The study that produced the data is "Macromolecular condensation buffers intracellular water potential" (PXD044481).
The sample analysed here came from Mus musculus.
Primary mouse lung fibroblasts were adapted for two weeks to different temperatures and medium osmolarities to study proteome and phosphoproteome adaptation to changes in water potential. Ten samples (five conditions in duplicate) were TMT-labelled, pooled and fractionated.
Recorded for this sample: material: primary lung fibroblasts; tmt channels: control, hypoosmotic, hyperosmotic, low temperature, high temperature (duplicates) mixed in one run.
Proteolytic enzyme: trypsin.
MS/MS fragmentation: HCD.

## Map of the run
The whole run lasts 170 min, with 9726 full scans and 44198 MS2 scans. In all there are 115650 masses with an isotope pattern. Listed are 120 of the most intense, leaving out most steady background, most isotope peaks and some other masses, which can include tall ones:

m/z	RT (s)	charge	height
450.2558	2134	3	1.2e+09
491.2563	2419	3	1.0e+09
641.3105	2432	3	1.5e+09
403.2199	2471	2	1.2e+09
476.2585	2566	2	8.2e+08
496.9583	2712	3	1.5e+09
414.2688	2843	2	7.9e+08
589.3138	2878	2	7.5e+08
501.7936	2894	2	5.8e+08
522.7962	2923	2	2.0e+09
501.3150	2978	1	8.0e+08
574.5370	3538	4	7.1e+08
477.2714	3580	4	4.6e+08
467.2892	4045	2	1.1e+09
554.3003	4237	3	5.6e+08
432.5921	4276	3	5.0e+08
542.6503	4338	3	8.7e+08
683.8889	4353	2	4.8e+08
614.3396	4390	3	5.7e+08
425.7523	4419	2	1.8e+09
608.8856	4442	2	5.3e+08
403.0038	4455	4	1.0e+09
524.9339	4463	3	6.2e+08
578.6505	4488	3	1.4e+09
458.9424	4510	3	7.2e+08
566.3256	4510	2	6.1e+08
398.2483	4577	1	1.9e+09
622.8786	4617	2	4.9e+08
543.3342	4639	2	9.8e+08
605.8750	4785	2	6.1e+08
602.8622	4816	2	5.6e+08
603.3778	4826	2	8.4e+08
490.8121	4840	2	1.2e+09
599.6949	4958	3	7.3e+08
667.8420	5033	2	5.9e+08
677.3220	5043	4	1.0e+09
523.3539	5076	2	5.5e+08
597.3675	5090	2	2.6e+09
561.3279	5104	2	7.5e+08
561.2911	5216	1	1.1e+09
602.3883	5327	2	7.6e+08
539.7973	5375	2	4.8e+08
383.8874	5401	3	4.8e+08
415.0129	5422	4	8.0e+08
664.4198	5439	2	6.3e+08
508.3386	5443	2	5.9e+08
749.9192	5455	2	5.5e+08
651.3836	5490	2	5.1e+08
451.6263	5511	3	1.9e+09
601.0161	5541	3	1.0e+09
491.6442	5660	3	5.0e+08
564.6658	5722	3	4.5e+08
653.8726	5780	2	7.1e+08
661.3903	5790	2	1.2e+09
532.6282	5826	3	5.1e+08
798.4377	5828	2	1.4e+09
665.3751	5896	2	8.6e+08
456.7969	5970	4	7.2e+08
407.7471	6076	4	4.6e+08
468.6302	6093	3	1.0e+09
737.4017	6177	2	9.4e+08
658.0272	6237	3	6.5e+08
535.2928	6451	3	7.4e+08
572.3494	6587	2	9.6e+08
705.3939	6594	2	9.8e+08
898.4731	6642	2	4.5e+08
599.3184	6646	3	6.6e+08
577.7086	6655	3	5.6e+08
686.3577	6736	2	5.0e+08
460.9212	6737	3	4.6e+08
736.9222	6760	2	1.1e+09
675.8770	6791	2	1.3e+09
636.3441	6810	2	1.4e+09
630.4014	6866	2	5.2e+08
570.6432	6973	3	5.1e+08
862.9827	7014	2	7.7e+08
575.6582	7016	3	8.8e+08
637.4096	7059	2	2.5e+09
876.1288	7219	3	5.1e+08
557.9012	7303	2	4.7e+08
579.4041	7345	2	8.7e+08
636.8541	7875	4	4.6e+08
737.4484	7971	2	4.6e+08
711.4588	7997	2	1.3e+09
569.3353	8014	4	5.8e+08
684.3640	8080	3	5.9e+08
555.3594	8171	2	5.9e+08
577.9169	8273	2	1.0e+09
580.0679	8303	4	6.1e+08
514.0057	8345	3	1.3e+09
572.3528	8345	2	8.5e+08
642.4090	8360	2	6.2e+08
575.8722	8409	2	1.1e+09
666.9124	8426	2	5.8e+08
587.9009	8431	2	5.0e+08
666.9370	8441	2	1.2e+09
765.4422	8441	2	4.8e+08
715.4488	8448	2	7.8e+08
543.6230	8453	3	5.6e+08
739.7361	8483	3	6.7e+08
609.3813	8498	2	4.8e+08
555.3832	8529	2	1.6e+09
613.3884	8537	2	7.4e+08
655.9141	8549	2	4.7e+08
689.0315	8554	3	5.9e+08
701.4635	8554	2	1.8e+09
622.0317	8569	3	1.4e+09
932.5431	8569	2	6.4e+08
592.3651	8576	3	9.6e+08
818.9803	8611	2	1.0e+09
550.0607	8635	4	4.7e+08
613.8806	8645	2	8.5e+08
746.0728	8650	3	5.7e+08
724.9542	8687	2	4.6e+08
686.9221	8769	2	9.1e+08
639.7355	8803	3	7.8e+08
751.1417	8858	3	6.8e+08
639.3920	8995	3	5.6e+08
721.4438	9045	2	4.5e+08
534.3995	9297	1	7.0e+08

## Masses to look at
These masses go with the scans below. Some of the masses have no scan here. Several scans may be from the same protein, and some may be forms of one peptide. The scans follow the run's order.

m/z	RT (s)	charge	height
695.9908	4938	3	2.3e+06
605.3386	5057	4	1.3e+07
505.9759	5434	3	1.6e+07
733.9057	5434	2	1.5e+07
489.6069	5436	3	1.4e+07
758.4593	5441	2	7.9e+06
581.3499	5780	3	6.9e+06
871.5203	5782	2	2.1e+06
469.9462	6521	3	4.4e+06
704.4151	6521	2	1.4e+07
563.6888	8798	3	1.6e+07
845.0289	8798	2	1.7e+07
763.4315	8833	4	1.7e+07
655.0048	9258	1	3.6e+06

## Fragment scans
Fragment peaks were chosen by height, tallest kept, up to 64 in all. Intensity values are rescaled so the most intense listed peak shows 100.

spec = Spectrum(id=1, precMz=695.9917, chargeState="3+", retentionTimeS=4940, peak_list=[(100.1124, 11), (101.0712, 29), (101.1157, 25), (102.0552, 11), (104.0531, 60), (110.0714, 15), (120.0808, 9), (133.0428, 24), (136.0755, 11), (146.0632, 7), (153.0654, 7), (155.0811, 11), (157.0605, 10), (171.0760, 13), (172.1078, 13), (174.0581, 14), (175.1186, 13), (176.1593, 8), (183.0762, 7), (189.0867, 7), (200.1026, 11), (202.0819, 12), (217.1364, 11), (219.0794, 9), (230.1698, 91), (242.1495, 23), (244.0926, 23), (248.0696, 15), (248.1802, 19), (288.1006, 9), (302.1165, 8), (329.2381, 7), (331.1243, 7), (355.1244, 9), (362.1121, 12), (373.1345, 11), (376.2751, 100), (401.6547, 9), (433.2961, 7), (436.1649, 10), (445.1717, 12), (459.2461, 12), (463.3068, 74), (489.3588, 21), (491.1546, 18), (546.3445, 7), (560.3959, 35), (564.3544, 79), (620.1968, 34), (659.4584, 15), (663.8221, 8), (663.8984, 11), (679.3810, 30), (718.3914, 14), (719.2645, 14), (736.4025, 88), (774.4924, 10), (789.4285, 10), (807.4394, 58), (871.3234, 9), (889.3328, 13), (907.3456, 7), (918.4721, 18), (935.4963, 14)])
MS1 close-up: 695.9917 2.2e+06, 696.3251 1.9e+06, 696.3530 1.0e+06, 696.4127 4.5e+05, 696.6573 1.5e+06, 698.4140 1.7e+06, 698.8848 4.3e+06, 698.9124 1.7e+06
Identified fragments: 376.28 is y1, 230.17 is cleaved tag, 736.40 is y5, 564.35 is y3, 463.31 is y2, 104.05 is Imm-M, 807.44 is y6, 620.20 is b5, 679.38 is y4, 101.07 is Imm-Q, 133.04 is a1, 242.15 is int IQ, 244.09 is int NE, 918.47 is y7-NH3, 491.15 is b4, 248.07 is b2, 935.50 is y7, 719.26 is b6, 718.39 is y5-H2O, 172.11 is int QA-CO, 889.33 is b8-H2O, 171.08 is int TS-H2O, 459.25 is y7-H2O(2+), 362.11 is b3, 202.08 is int SN, 373.13 is int NEE, 102.06 is Imm-E, 200.10 is int QA, 789.43 is y6-H2O, 355.12 is int NEE-H2O, 219.08 is int SM, 907.35 is b8, 331.12 is int SNE, 546.34 is y3-H2O, 189.09 is int TS
First choice: C[Carbamidomethyl]SNEEVTSMIQAGDTSK[TMT6plex], almost certain

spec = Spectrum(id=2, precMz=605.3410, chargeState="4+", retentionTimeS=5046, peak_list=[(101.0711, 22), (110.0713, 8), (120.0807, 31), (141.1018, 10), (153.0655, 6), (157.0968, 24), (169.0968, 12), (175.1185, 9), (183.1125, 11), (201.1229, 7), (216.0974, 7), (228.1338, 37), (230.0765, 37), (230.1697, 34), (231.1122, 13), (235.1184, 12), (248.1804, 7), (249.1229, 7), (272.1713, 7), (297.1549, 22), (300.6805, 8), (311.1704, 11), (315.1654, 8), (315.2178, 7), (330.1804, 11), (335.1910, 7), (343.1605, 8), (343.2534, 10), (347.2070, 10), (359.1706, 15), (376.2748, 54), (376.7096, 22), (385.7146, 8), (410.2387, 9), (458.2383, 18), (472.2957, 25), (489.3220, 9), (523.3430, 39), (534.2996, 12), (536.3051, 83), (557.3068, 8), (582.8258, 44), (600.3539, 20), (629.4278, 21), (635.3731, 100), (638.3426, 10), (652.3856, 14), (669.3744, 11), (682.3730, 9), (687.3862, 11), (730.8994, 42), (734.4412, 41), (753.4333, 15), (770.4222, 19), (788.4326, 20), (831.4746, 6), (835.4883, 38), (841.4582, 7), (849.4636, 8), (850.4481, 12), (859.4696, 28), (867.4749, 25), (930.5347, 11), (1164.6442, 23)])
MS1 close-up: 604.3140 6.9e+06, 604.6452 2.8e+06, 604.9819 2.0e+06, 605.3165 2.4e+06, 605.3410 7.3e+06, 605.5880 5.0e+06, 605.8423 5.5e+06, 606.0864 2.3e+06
Identified fragments: 582.83 is y7(2+), 730.90 is y10(2+), 230.17 is cleaved tag, 859.47 is b6, 472.30 is b2, 1164.64 is y7, 297.15 is int PAQ, 101.07 is Imm-Q, 629.43 is y3, 600.35 is b3, 788.43 is b5, 770.42 is b5-H2O, 534.30 is y6(2+), 687.39 is b4, 669.37 is b4-H2O, 930.53 is y5, 343.25 is b1, 638.34 is y8-NH3(2+), 682.37 is y9(2+), 175.12 is y1, 110.07 is Imm-H, 841.46 is b6-H2O, 315.22 is y3(2+), 272.17 is y2, 831.47 is a6
First choice: [TMT6plex]-LEQSTAVPAQPHWDK[TMT6plex]PR, highly likely

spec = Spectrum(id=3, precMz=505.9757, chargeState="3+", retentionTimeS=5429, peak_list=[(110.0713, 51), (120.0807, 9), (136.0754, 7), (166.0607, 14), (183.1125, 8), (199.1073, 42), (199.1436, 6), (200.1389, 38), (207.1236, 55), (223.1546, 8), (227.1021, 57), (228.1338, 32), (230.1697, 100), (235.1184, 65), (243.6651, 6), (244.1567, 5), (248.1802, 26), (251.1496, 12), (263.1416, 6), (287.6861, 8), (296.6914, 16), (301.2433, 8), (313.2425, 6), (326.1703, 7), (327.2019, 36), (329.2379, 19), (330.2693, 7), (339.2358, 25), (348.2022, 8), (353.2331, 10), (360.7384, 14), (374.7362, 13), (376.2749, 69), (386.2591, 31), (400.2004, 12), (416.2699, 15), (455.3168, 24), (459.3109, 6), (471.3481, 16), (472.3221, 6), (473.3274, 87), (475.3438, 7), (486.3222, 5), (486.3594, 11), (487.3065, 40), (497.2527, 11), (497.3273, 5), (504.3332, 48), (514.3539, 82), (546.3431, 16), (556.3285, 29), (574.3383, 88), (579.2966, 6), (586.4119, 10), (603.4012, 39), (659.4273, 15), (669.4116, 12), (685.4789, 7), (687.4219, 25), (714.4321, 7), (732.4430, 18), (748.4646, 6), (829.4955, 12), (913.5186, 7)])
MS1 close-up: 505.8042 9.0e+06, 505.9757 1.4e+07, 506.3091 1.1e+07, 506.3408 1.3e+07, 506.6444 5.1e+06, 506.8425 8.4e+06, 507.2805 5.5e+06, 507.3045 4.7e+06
Identified fragments: 230.17 is cleaved tag, 574.34 is b4, 376.27 is y1, 504.33 is y2, 487.31 is b3, 603.40 is y3, 556.33 is b4-H2O, 687.42 is b5, 329.24 is b1, 732.44 is y4, 546.34 is a4, 659.43 is a5, 416.27 is b2, 669.41 is b5-H2O, 829.50 is y5, 301.24 is a1, 326.17 is int PEV, 714.43 is y4-H2O, 913.52 is b7, 459.31 is a3, 244.16 is y2-NH3(2+), 486.32 is y2-H2O
First choice: [TMT6plex]-VSASIPEVQK[TMT6plex], almost certain

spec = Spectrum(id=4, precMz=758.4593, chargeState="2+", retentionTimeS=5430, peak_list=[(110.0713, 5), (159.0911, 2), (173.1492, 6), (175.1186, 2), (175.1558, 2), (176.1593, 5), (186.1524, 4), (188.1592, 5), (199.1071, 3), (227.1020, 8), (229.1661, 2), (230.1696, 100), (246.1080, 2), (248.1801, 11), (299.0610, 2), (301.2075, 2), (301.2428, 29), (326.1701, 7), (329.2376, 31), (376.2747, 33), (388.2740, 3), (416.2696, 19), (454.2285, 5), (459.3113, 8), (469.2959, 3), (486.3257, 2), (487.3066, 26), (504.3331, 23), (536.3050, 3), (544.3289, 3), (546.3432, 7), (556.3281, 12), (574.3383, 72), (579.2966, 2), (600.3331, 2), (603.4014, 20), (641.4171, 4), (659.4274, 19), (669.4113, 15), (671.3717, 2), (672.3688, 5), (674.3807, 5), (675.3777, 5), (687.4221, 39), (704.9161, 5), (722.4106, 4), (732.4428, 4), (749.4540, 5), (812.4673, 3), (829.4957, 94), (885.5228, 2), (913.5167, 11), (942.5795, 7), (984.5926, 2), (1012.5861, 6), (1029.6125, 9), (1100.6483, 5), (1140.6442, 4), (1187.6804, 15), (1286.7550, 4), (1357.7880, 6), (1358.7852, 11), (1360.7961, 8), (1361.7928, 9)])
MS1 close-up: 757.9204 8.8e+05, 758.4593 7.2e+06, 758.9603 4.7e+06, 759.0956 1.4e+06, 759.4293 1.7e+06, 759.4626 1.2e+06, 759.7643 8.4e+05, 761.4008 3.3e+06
Same neutral mass as scan 3, at another charge and at about the same time. Shared peaks include that scan's b4, b5, b7, y1, y2, y3, y4 and y5.
Identified fragments: 230.17 is cleaved tag, 829.50 is y5, 574.34 is b4, 687.42 is b5, 376.27 is y1, 329.24 is b1, 301.24 is a1, 487.31 is b3, 504.33 is y2, 603.40 is y3, 659.43 is a5, 416.27 is b2, 1187.68 is y9, 669.41 is b5-H2O, 556.33 is b4-H2O, 913.52 is b7, 1029.61 is y7, 459.31 is a3, 227.10 is int PE, 546.34 is a4, 942.58 is y6, 326.17 is int PEV, 1012.59 is b8, 454.23 is int PEVQ, 1100.65 is y8, 749.45 is parent-H2O(2+), 732.44 is y4, 1140.64 is b9, 388.27 is a2, 812.47 is y5-NH3, 469.30 is b3-H2O, 199.11 is int PE-CO, 984.59 is a8, 486.33 is y2-H2O, 885.52 is a7, 246.11 is int SAS
First choice: [TMT6plex]-VSASIPEVQK[TMT6plex], almost certain

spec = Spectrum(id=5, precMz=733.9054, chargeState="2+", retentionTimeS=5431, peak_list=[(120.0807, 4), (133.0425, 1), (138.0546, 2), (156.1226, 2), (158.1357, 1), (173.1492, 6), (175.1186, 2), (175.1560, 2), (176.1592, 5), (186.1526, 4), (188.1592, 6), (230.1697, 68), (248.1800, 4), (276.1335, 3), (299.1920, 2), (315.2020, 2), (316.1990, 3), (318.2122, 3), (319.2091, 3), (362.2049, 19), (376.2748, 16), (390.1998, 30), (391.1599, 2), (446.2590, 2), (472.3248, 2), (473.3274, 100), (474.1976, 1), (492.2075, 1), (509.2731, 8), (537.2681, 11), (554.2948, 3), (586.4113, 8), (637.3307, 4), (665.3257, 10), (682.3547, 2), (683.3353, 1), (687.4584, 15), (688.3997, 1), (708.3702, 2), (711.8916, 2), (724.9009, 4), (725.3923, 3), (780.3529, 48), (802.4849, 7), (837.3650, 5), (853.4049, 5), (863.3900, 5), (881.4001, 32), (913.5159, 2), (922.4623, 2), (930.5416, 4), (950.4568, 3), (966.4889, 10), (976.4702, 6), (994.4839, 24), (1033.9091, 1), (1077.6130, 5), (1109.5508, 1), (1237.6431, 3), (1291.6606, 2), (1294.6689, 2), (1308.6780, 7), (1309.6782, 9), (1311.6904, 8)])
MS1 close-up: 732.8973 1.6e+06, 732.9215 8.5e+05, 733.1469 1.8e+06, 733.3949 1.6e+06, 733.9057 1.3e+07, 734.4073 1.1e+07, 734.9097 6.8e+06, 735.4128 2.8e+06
Identified fragments: 473.33 is y2, 230.17 is cleaved tag, 780.35 is b4, 881.40 is b5, 390.20 is b1, 994.48 is b6, 362.20 is a1, 376.27 is y1, 687.46 is y4, 537.27 is b2, 665.33 is b3, 966.49 is a6, 509.27 is a2, 586.41 is y3, 802.48 is y5, 976.47 is b6-H2O, 863.39 is b5-H2O, 853.40 is a5, 1077.61 is y7, 637.33 is a3, 120.08 is Imm-F, 724.90 is parent-H2O(2+), 930.54 is y6, 725.39 is parent-NH3(2+), 276.13 is int FQ, 913.52 is y6-NH3, 391.16 is int FQD, 492.21 is int FQDT, 133.04 is Imm-C(cam)
First choice: [TMT6plex]-C[Carbamidomethyl]FQDTLPK[TMT6plex], almost certain

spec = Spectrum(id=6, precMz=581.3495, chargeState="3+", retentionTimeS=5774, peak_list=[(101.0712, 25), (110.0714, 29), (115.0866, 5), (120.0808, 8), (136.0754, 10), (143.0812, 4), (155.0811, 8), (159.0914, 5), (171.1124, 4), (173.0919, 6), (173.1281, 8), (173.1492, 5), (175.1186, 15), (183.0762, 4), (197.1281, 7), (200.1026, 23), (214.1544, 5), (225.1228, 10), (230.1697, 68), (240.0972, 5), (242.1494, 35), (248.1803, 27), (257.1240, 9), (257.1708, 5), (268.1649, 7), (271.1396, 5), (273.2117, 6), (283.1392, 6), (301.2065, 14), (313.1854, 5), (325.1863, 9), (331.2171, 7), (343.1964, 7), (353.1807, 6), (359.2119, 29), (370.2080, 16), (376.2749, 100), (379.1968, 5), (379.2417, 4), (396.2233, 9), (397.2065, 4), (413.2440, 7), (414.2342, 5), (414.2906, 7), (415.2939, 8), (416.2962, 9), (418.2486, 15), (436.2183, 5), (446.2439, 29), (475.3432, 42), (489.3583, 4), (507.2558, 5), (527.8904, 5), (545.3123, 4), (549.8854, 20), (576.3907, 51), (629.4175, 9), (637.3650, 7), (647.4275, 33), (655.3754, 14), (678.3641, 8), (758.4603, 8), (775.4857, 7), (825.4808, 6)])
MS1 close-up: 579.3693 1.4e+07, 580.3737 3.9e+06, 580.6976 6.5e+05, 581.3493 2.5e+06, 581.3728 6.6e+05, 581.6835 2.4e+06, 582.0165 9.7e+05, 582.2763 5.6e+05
Identified fragments: 376.27 is y1, 230.17 is cleaved tag, 576.39 is y3, 475.34 is y2, 242.15 is b2, 647.43 is y4, 101.07 is Imm-Q, 200.10 is int AQ, 370.21 is b3, 655.38 is b6, 225.12 is b2-NH3, 629.42 is y4-H2O, 257.12 is int QQ, 325.19 is int QLT-H2O, 155.08 is int TA-H2O, 758.46 is y5-NH3, 637.37 is b6-H2O, 775.49 is y5, 343.20 is int QLT, 173.09 is int TA, 353.18 is b3-NH3, 825.48 is b8, 214.15 is a2, 313.19 is int ALGA, 414.23 is int QLTA, 271.14 is int AAQ, 115.09 is int AA-CO, 143.08 is int AA, 379.24 is y5-H2O(2+), 171.11 is int LG
First choice: IQQLTALGAAQATVK[TMT6plex], almost certain

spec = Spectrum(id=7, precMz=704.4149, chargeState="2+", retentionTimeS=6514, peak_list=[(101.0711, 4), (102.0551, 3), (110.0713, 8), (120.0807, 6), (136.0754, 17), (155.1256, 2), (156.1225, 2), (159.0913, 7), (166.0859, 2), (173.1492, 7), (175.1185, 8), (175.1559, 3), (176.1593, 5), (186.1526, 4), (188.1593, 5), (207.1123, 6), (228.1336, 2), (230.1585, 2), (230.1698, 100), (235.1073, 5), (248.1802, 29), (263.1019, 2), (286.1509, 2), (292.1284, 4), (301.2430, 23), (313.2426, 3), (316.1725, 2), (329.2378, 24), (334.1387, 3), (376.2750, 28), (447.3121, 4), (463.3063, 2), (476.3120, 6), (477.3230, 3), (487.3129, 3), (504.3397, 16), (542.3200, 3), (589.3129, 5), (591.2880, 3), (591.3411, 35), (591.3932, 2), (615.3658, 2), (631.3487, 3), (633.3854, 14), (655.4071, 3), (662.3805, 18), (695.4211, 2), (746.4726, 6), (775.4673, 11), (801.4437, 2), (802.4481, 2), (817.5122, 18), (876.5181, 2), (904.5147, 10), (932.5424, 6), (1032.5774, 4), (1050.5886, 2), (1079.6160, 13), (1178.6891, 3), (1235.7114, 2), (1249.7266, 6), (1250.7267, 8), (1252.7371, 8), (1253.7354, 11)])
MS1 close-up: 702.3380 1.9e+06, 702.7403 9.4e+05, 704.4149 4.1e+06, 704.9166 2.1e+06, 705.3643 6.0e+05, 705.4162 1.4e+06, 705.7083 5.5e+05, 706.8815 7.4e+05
Identified fragments: 591.34 is b3, 376.28 is y1, 329.24 is b1, 301.24 is a1, 662.38 is b4, 817.51 is y5, 504.34 is y2, 633.39 is y3, 1079.62 is y7, 775.47 is b5, 904.51 is b6, 746.47 is y4, 120.08 is Imm-F, 476.31 is b2, 932.54 is y6, 101.07 is Imm-Q, 1032.58 is b7, 487.31 is y2-NH3, 102.06 is Imm-E, 695.42 is parent-H2O(2+), 615.37 is y3-H2O, 876.52 is a6
First choice: [TMT6plex]-VFDAIEQK[TMT6plex], almost certain

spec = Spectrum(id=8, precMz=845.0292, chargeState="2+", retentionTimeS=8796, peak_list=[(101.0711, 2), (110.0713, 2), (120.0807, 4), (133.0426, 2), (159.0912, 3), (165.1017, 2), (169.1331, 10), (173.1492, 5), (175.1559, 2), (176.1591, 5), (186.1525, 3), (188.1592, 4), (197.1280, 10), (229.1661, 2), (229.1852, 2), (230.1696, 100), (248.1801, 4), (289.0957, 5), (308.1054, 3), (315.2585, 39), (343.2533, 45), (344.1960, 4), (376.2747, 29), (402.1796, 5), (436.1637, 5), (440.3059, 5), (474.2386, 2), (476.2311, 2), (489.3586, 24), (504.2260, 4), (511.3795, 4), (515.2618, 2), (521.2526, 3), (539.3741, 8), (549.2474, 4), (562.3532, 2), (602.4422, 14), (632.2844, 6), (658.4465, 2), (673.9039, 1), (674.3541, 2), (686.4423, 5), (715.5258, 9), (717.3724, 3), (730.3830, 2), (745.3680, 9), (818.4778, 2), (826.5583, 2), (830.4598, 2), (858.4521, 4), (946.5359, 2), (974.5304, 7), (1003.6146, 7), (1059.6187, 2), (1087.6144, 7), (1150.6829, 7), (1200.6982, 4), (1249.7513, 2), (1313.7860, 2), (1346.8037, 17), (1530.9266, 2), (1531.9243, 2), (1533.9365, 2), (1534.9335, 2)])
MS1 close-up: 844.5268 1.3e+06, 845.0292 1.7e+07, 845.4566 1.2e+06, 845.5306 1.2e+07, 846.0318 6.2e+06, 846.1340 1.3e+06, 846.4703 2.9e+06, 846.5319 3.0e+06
Identified fragments: 230.17 is cleaved tag, 343.25 is b1, 315.26 is a1, 376.27 is y1, 489.36 is y2, 1346.80 is y9, 602.44 is y3, 197.13 is int PV, 169.13 is int PV-CO, 745.37 is int PVFC[Carbamidomethyl]QL, 715.53 is y4, 539.37 is b3, 1087.61 is b7, 974.53 is b6, 1150.68 is y7, 1003.61 is y6, 632.28 is int PVFC[Carbamidomethyl]Q, 686.44 is b4, 289.10 is int C[Carbamidomethyl]Q, 402.18 is int C[Carbamidomethyl]QL, 440.31 is b2, 436.16 is int FC[Carbamidomethyl]Q, 344.20 is int PVF, 1200.70 is b8, 120.08 is Imm-F, 504.23 is int PVFC[Carbamidomethyl], 549.25 is int FC[Carbamidomethyl]QL, 511.38 is a3, 308.11 is int FC[Carbamidomethyl], 101.07 is Imm-Q, 826.56 is y5-NH3, 658.45 is a4, 946.54 is a6, 1059.62 is a7, 1313.79 is b9, 133.04 is Imm-C(cam), 1249.75 is y8, 515.26 is int C[Carbamidomethyl]QLI, 673.90 is y9(2+)
First choice: [TMT6plex]-LPVFC[Carbamidomethyl]QLILK[TMT6plex], almost certain

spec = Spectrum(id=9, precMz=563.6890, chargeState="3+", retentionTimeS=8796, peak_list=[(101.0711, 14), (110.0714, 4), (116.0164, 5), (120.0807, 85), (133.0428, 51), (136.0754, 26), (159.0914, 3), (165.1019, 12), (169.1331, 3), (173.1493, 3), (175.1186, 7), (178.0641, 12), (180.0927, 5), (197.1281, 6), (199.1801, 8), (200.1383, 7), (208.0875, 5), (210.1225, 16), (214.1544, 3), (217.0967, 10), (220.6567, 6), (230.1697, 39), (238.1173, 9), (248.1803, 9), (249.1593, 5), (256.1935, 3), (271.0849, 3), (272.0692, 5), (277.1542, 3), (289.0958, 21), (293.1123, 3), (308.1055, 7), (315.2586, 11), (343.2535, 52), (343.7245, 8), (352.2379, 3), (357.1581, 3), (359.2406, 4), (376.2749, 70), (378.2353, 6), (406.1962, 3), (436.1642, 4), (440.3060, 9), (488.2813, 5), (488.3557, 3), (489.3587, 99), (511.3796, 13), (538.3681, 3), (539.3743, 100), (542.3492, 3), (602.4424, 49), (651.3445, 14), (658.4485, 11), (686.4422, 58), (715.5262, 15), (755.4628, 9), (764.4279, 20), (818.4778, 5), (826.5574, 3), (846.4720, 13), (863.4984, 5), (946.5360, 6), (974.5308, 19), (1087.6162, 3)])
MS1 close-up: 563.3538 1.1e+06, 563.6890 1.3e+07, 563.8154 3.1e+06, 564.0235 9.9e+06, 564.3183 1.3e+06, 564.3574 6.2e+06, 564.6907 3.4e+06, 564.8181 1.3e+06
Same neutral mass as scan 8, at another charge and at about the same time. Shared peaks include scan 8's b3, b4, b6, b7, y1, y2, y3 and y4.
Identified fragments: 539.37 is b3, 489.36 is y2, 120.08 is Imm-F, 376.27 is y1, 686.44 is b4, 343.25 is b1, 133.04 is Imm-C(cam), 602.44 is y3, 230.17 is cleaved tag, 289.10 is int C[Carbamidomethyl]Q, 974.53 is b6, 715.53 is y4, 101.07 is Imm-Q, 846.47 is b5, 511.38 is a3, 658.45 is a4, 315.26 is a1, 440.31 is b2, 308.11 is int FC[Carbamidomethyl], 197.13 is int PV, 946.54 is a6, 818.48 is a5, 436.16 is int FC[Carbamidomethyl]Q, 826.56 is y5-NH3, 1087.62 is b7, 169.13 is int PV-CO
First choice: [TMT6plex]-LPVFC[Carbamidomethyl]QLILK[TMT6plex], almost certain

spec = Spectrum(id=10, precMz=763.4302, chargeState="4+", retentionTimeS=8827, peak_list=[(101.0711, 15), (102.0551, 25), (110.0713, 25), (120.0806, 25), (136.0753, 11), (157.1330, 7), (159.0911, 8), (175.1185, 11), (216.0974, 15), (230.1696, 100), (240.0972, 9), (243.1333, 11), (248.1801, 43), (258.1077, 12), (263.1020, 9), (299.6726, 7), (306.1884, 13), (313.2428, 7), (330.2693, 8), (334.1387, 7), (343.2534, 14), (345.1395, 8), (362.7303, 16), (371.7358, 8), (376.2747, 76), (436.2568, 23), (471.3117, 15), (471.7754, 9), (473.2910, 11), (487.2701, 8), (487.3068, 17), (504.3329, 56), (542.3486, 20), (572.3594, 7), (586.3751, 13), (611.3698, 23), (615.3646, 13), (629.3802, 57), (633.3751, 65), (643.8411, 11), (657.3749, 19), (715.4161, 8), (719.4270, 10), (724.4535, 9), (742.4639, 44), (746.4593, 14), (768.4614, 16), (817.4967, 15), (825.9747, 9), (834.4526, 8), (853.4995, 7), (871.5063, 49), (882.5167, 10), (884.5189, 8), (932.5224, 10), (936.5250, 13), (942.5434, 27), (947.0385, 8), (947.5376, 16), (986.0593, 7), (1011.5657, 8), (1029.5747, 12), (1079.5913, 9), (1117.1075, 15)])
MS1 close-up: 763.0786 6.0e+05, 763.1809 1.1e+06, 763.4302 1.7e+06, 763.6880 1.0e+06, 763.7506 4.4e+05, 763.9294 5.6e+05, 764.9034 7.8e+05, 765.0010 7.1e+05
Identified fragments: 230.17 is cleaved tag, 376.27 is y1, 633.38 is y3, 629.38 is b4, 504.33 is y2, 871.51 is b6, 742.46 is b5, 942.54 is b7, 120.08 is Imm-F, 102.06 is Imm-E, 611.37 is b4-H2O, 542.35 is b3, 487.31 is y2-NH3, 947.54 is y12(2+) 13C, 768.46 is y9(2+), 471.31 is b2, 101.07 is Imm-Q, 216.10 is int SQ, 817.50 is y5, 1117.11 is b16(2+), 746.46 is y4, 343.25 is b1, 586.38 is int LDK[TMT6plex], 936.53 is b13(2+), 615.36 is y3-H2O, 1029.57 is b8, 258.11 is int QE, 473.29 is int DK[TMT6plex], 243.13 is int IE, 882.52 is y11(2+), 719.43 is int DK[TMT6plex]VF, 932.52 is y6, 263.10 is int FD, 825.97 is y10(2+), 724.45 is b5-H2O, 1079.59 is y7, 240.10 is int QE-H2O, 1011.57 is b8-H2O, 947.04 is y12(2+), 715.42 is int ELDK[TMT6plex], 345.14 is int SQE, 986.06 is b14(2+), 572.36 is int DK[TMT6plex]V, 853.50 is b6-H2O, 334.14 is int FDA
First choice: [TMT6plex]-LQASIEASQELDK[TMT6plex]VFDAIEQK[TMT6plex] isolated at M+1, almost certain

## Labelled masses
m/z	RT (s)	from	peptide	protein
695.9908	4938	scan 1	C[Carbamidomethyl]SNEEVTSMIQAGDTSK[TMT6plex]	Inf2
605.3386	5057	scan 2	[TMT6plex]-LEQSTAVPAQPHWDK[TMT6plex]PR	Pitrm1
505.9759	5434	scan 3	[TMT6plex]-VSASIPEVQK[TMT6plex]	Inf2
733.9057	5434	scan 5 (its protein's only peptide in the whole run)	[TMT6plex]-C[Carbamidomethyl]FQDTLPK[TMT6plex]	Ltbp3 (rests on one peptide)
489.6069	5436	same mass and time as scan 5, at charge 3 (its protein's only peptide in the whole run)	[TMT6plex]-C[Carbamidomethyl]FQDTLPK[TMT6plex]	Ltbp3 (rests on one peptide)
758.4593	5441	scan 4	[TMT6plex]-VSASIPEVQK[TMT6plex]	Inf2
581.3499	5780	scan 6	IQQLTALGAAQATVK[TMT6plex]	Pfdn5
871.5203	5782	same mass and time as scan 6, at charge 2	IQQLTALGAAQATVK[TMT6plex]	Pfdn5
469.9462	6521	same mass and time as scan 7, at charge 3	[TMT6plex]-VFDAIEQK[TMT6plex]	Inf2
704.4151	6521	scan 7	[TMT6plex]-VFDAIEQK[TMT6plex]	Inf2
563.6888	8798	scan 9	[TMT6plex]-LPVFC[Carbamidomethyl]QLILK[TMT6plex]	Inf2
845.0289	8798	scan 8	[TMT6plex]-LPVFC[Carbamidomethyl]QLILK[TMT6plex]	Inf2
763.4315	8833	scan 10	[TMT6plex]-LQASIEASQELDK[TMT6plex]VFDAIEQK[TMT6plex] isolated at M+1	Inf2
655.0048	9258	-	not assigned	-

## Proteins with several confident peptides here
- Scans 1, 3, 4, 7, 8, 9 and 10: 5 peptides of Inverted formin-2 (Inf2, Q0GNC1). These scans cover residues 683-699, 787-796, 887-896 and 902-922 of its 1273 residues.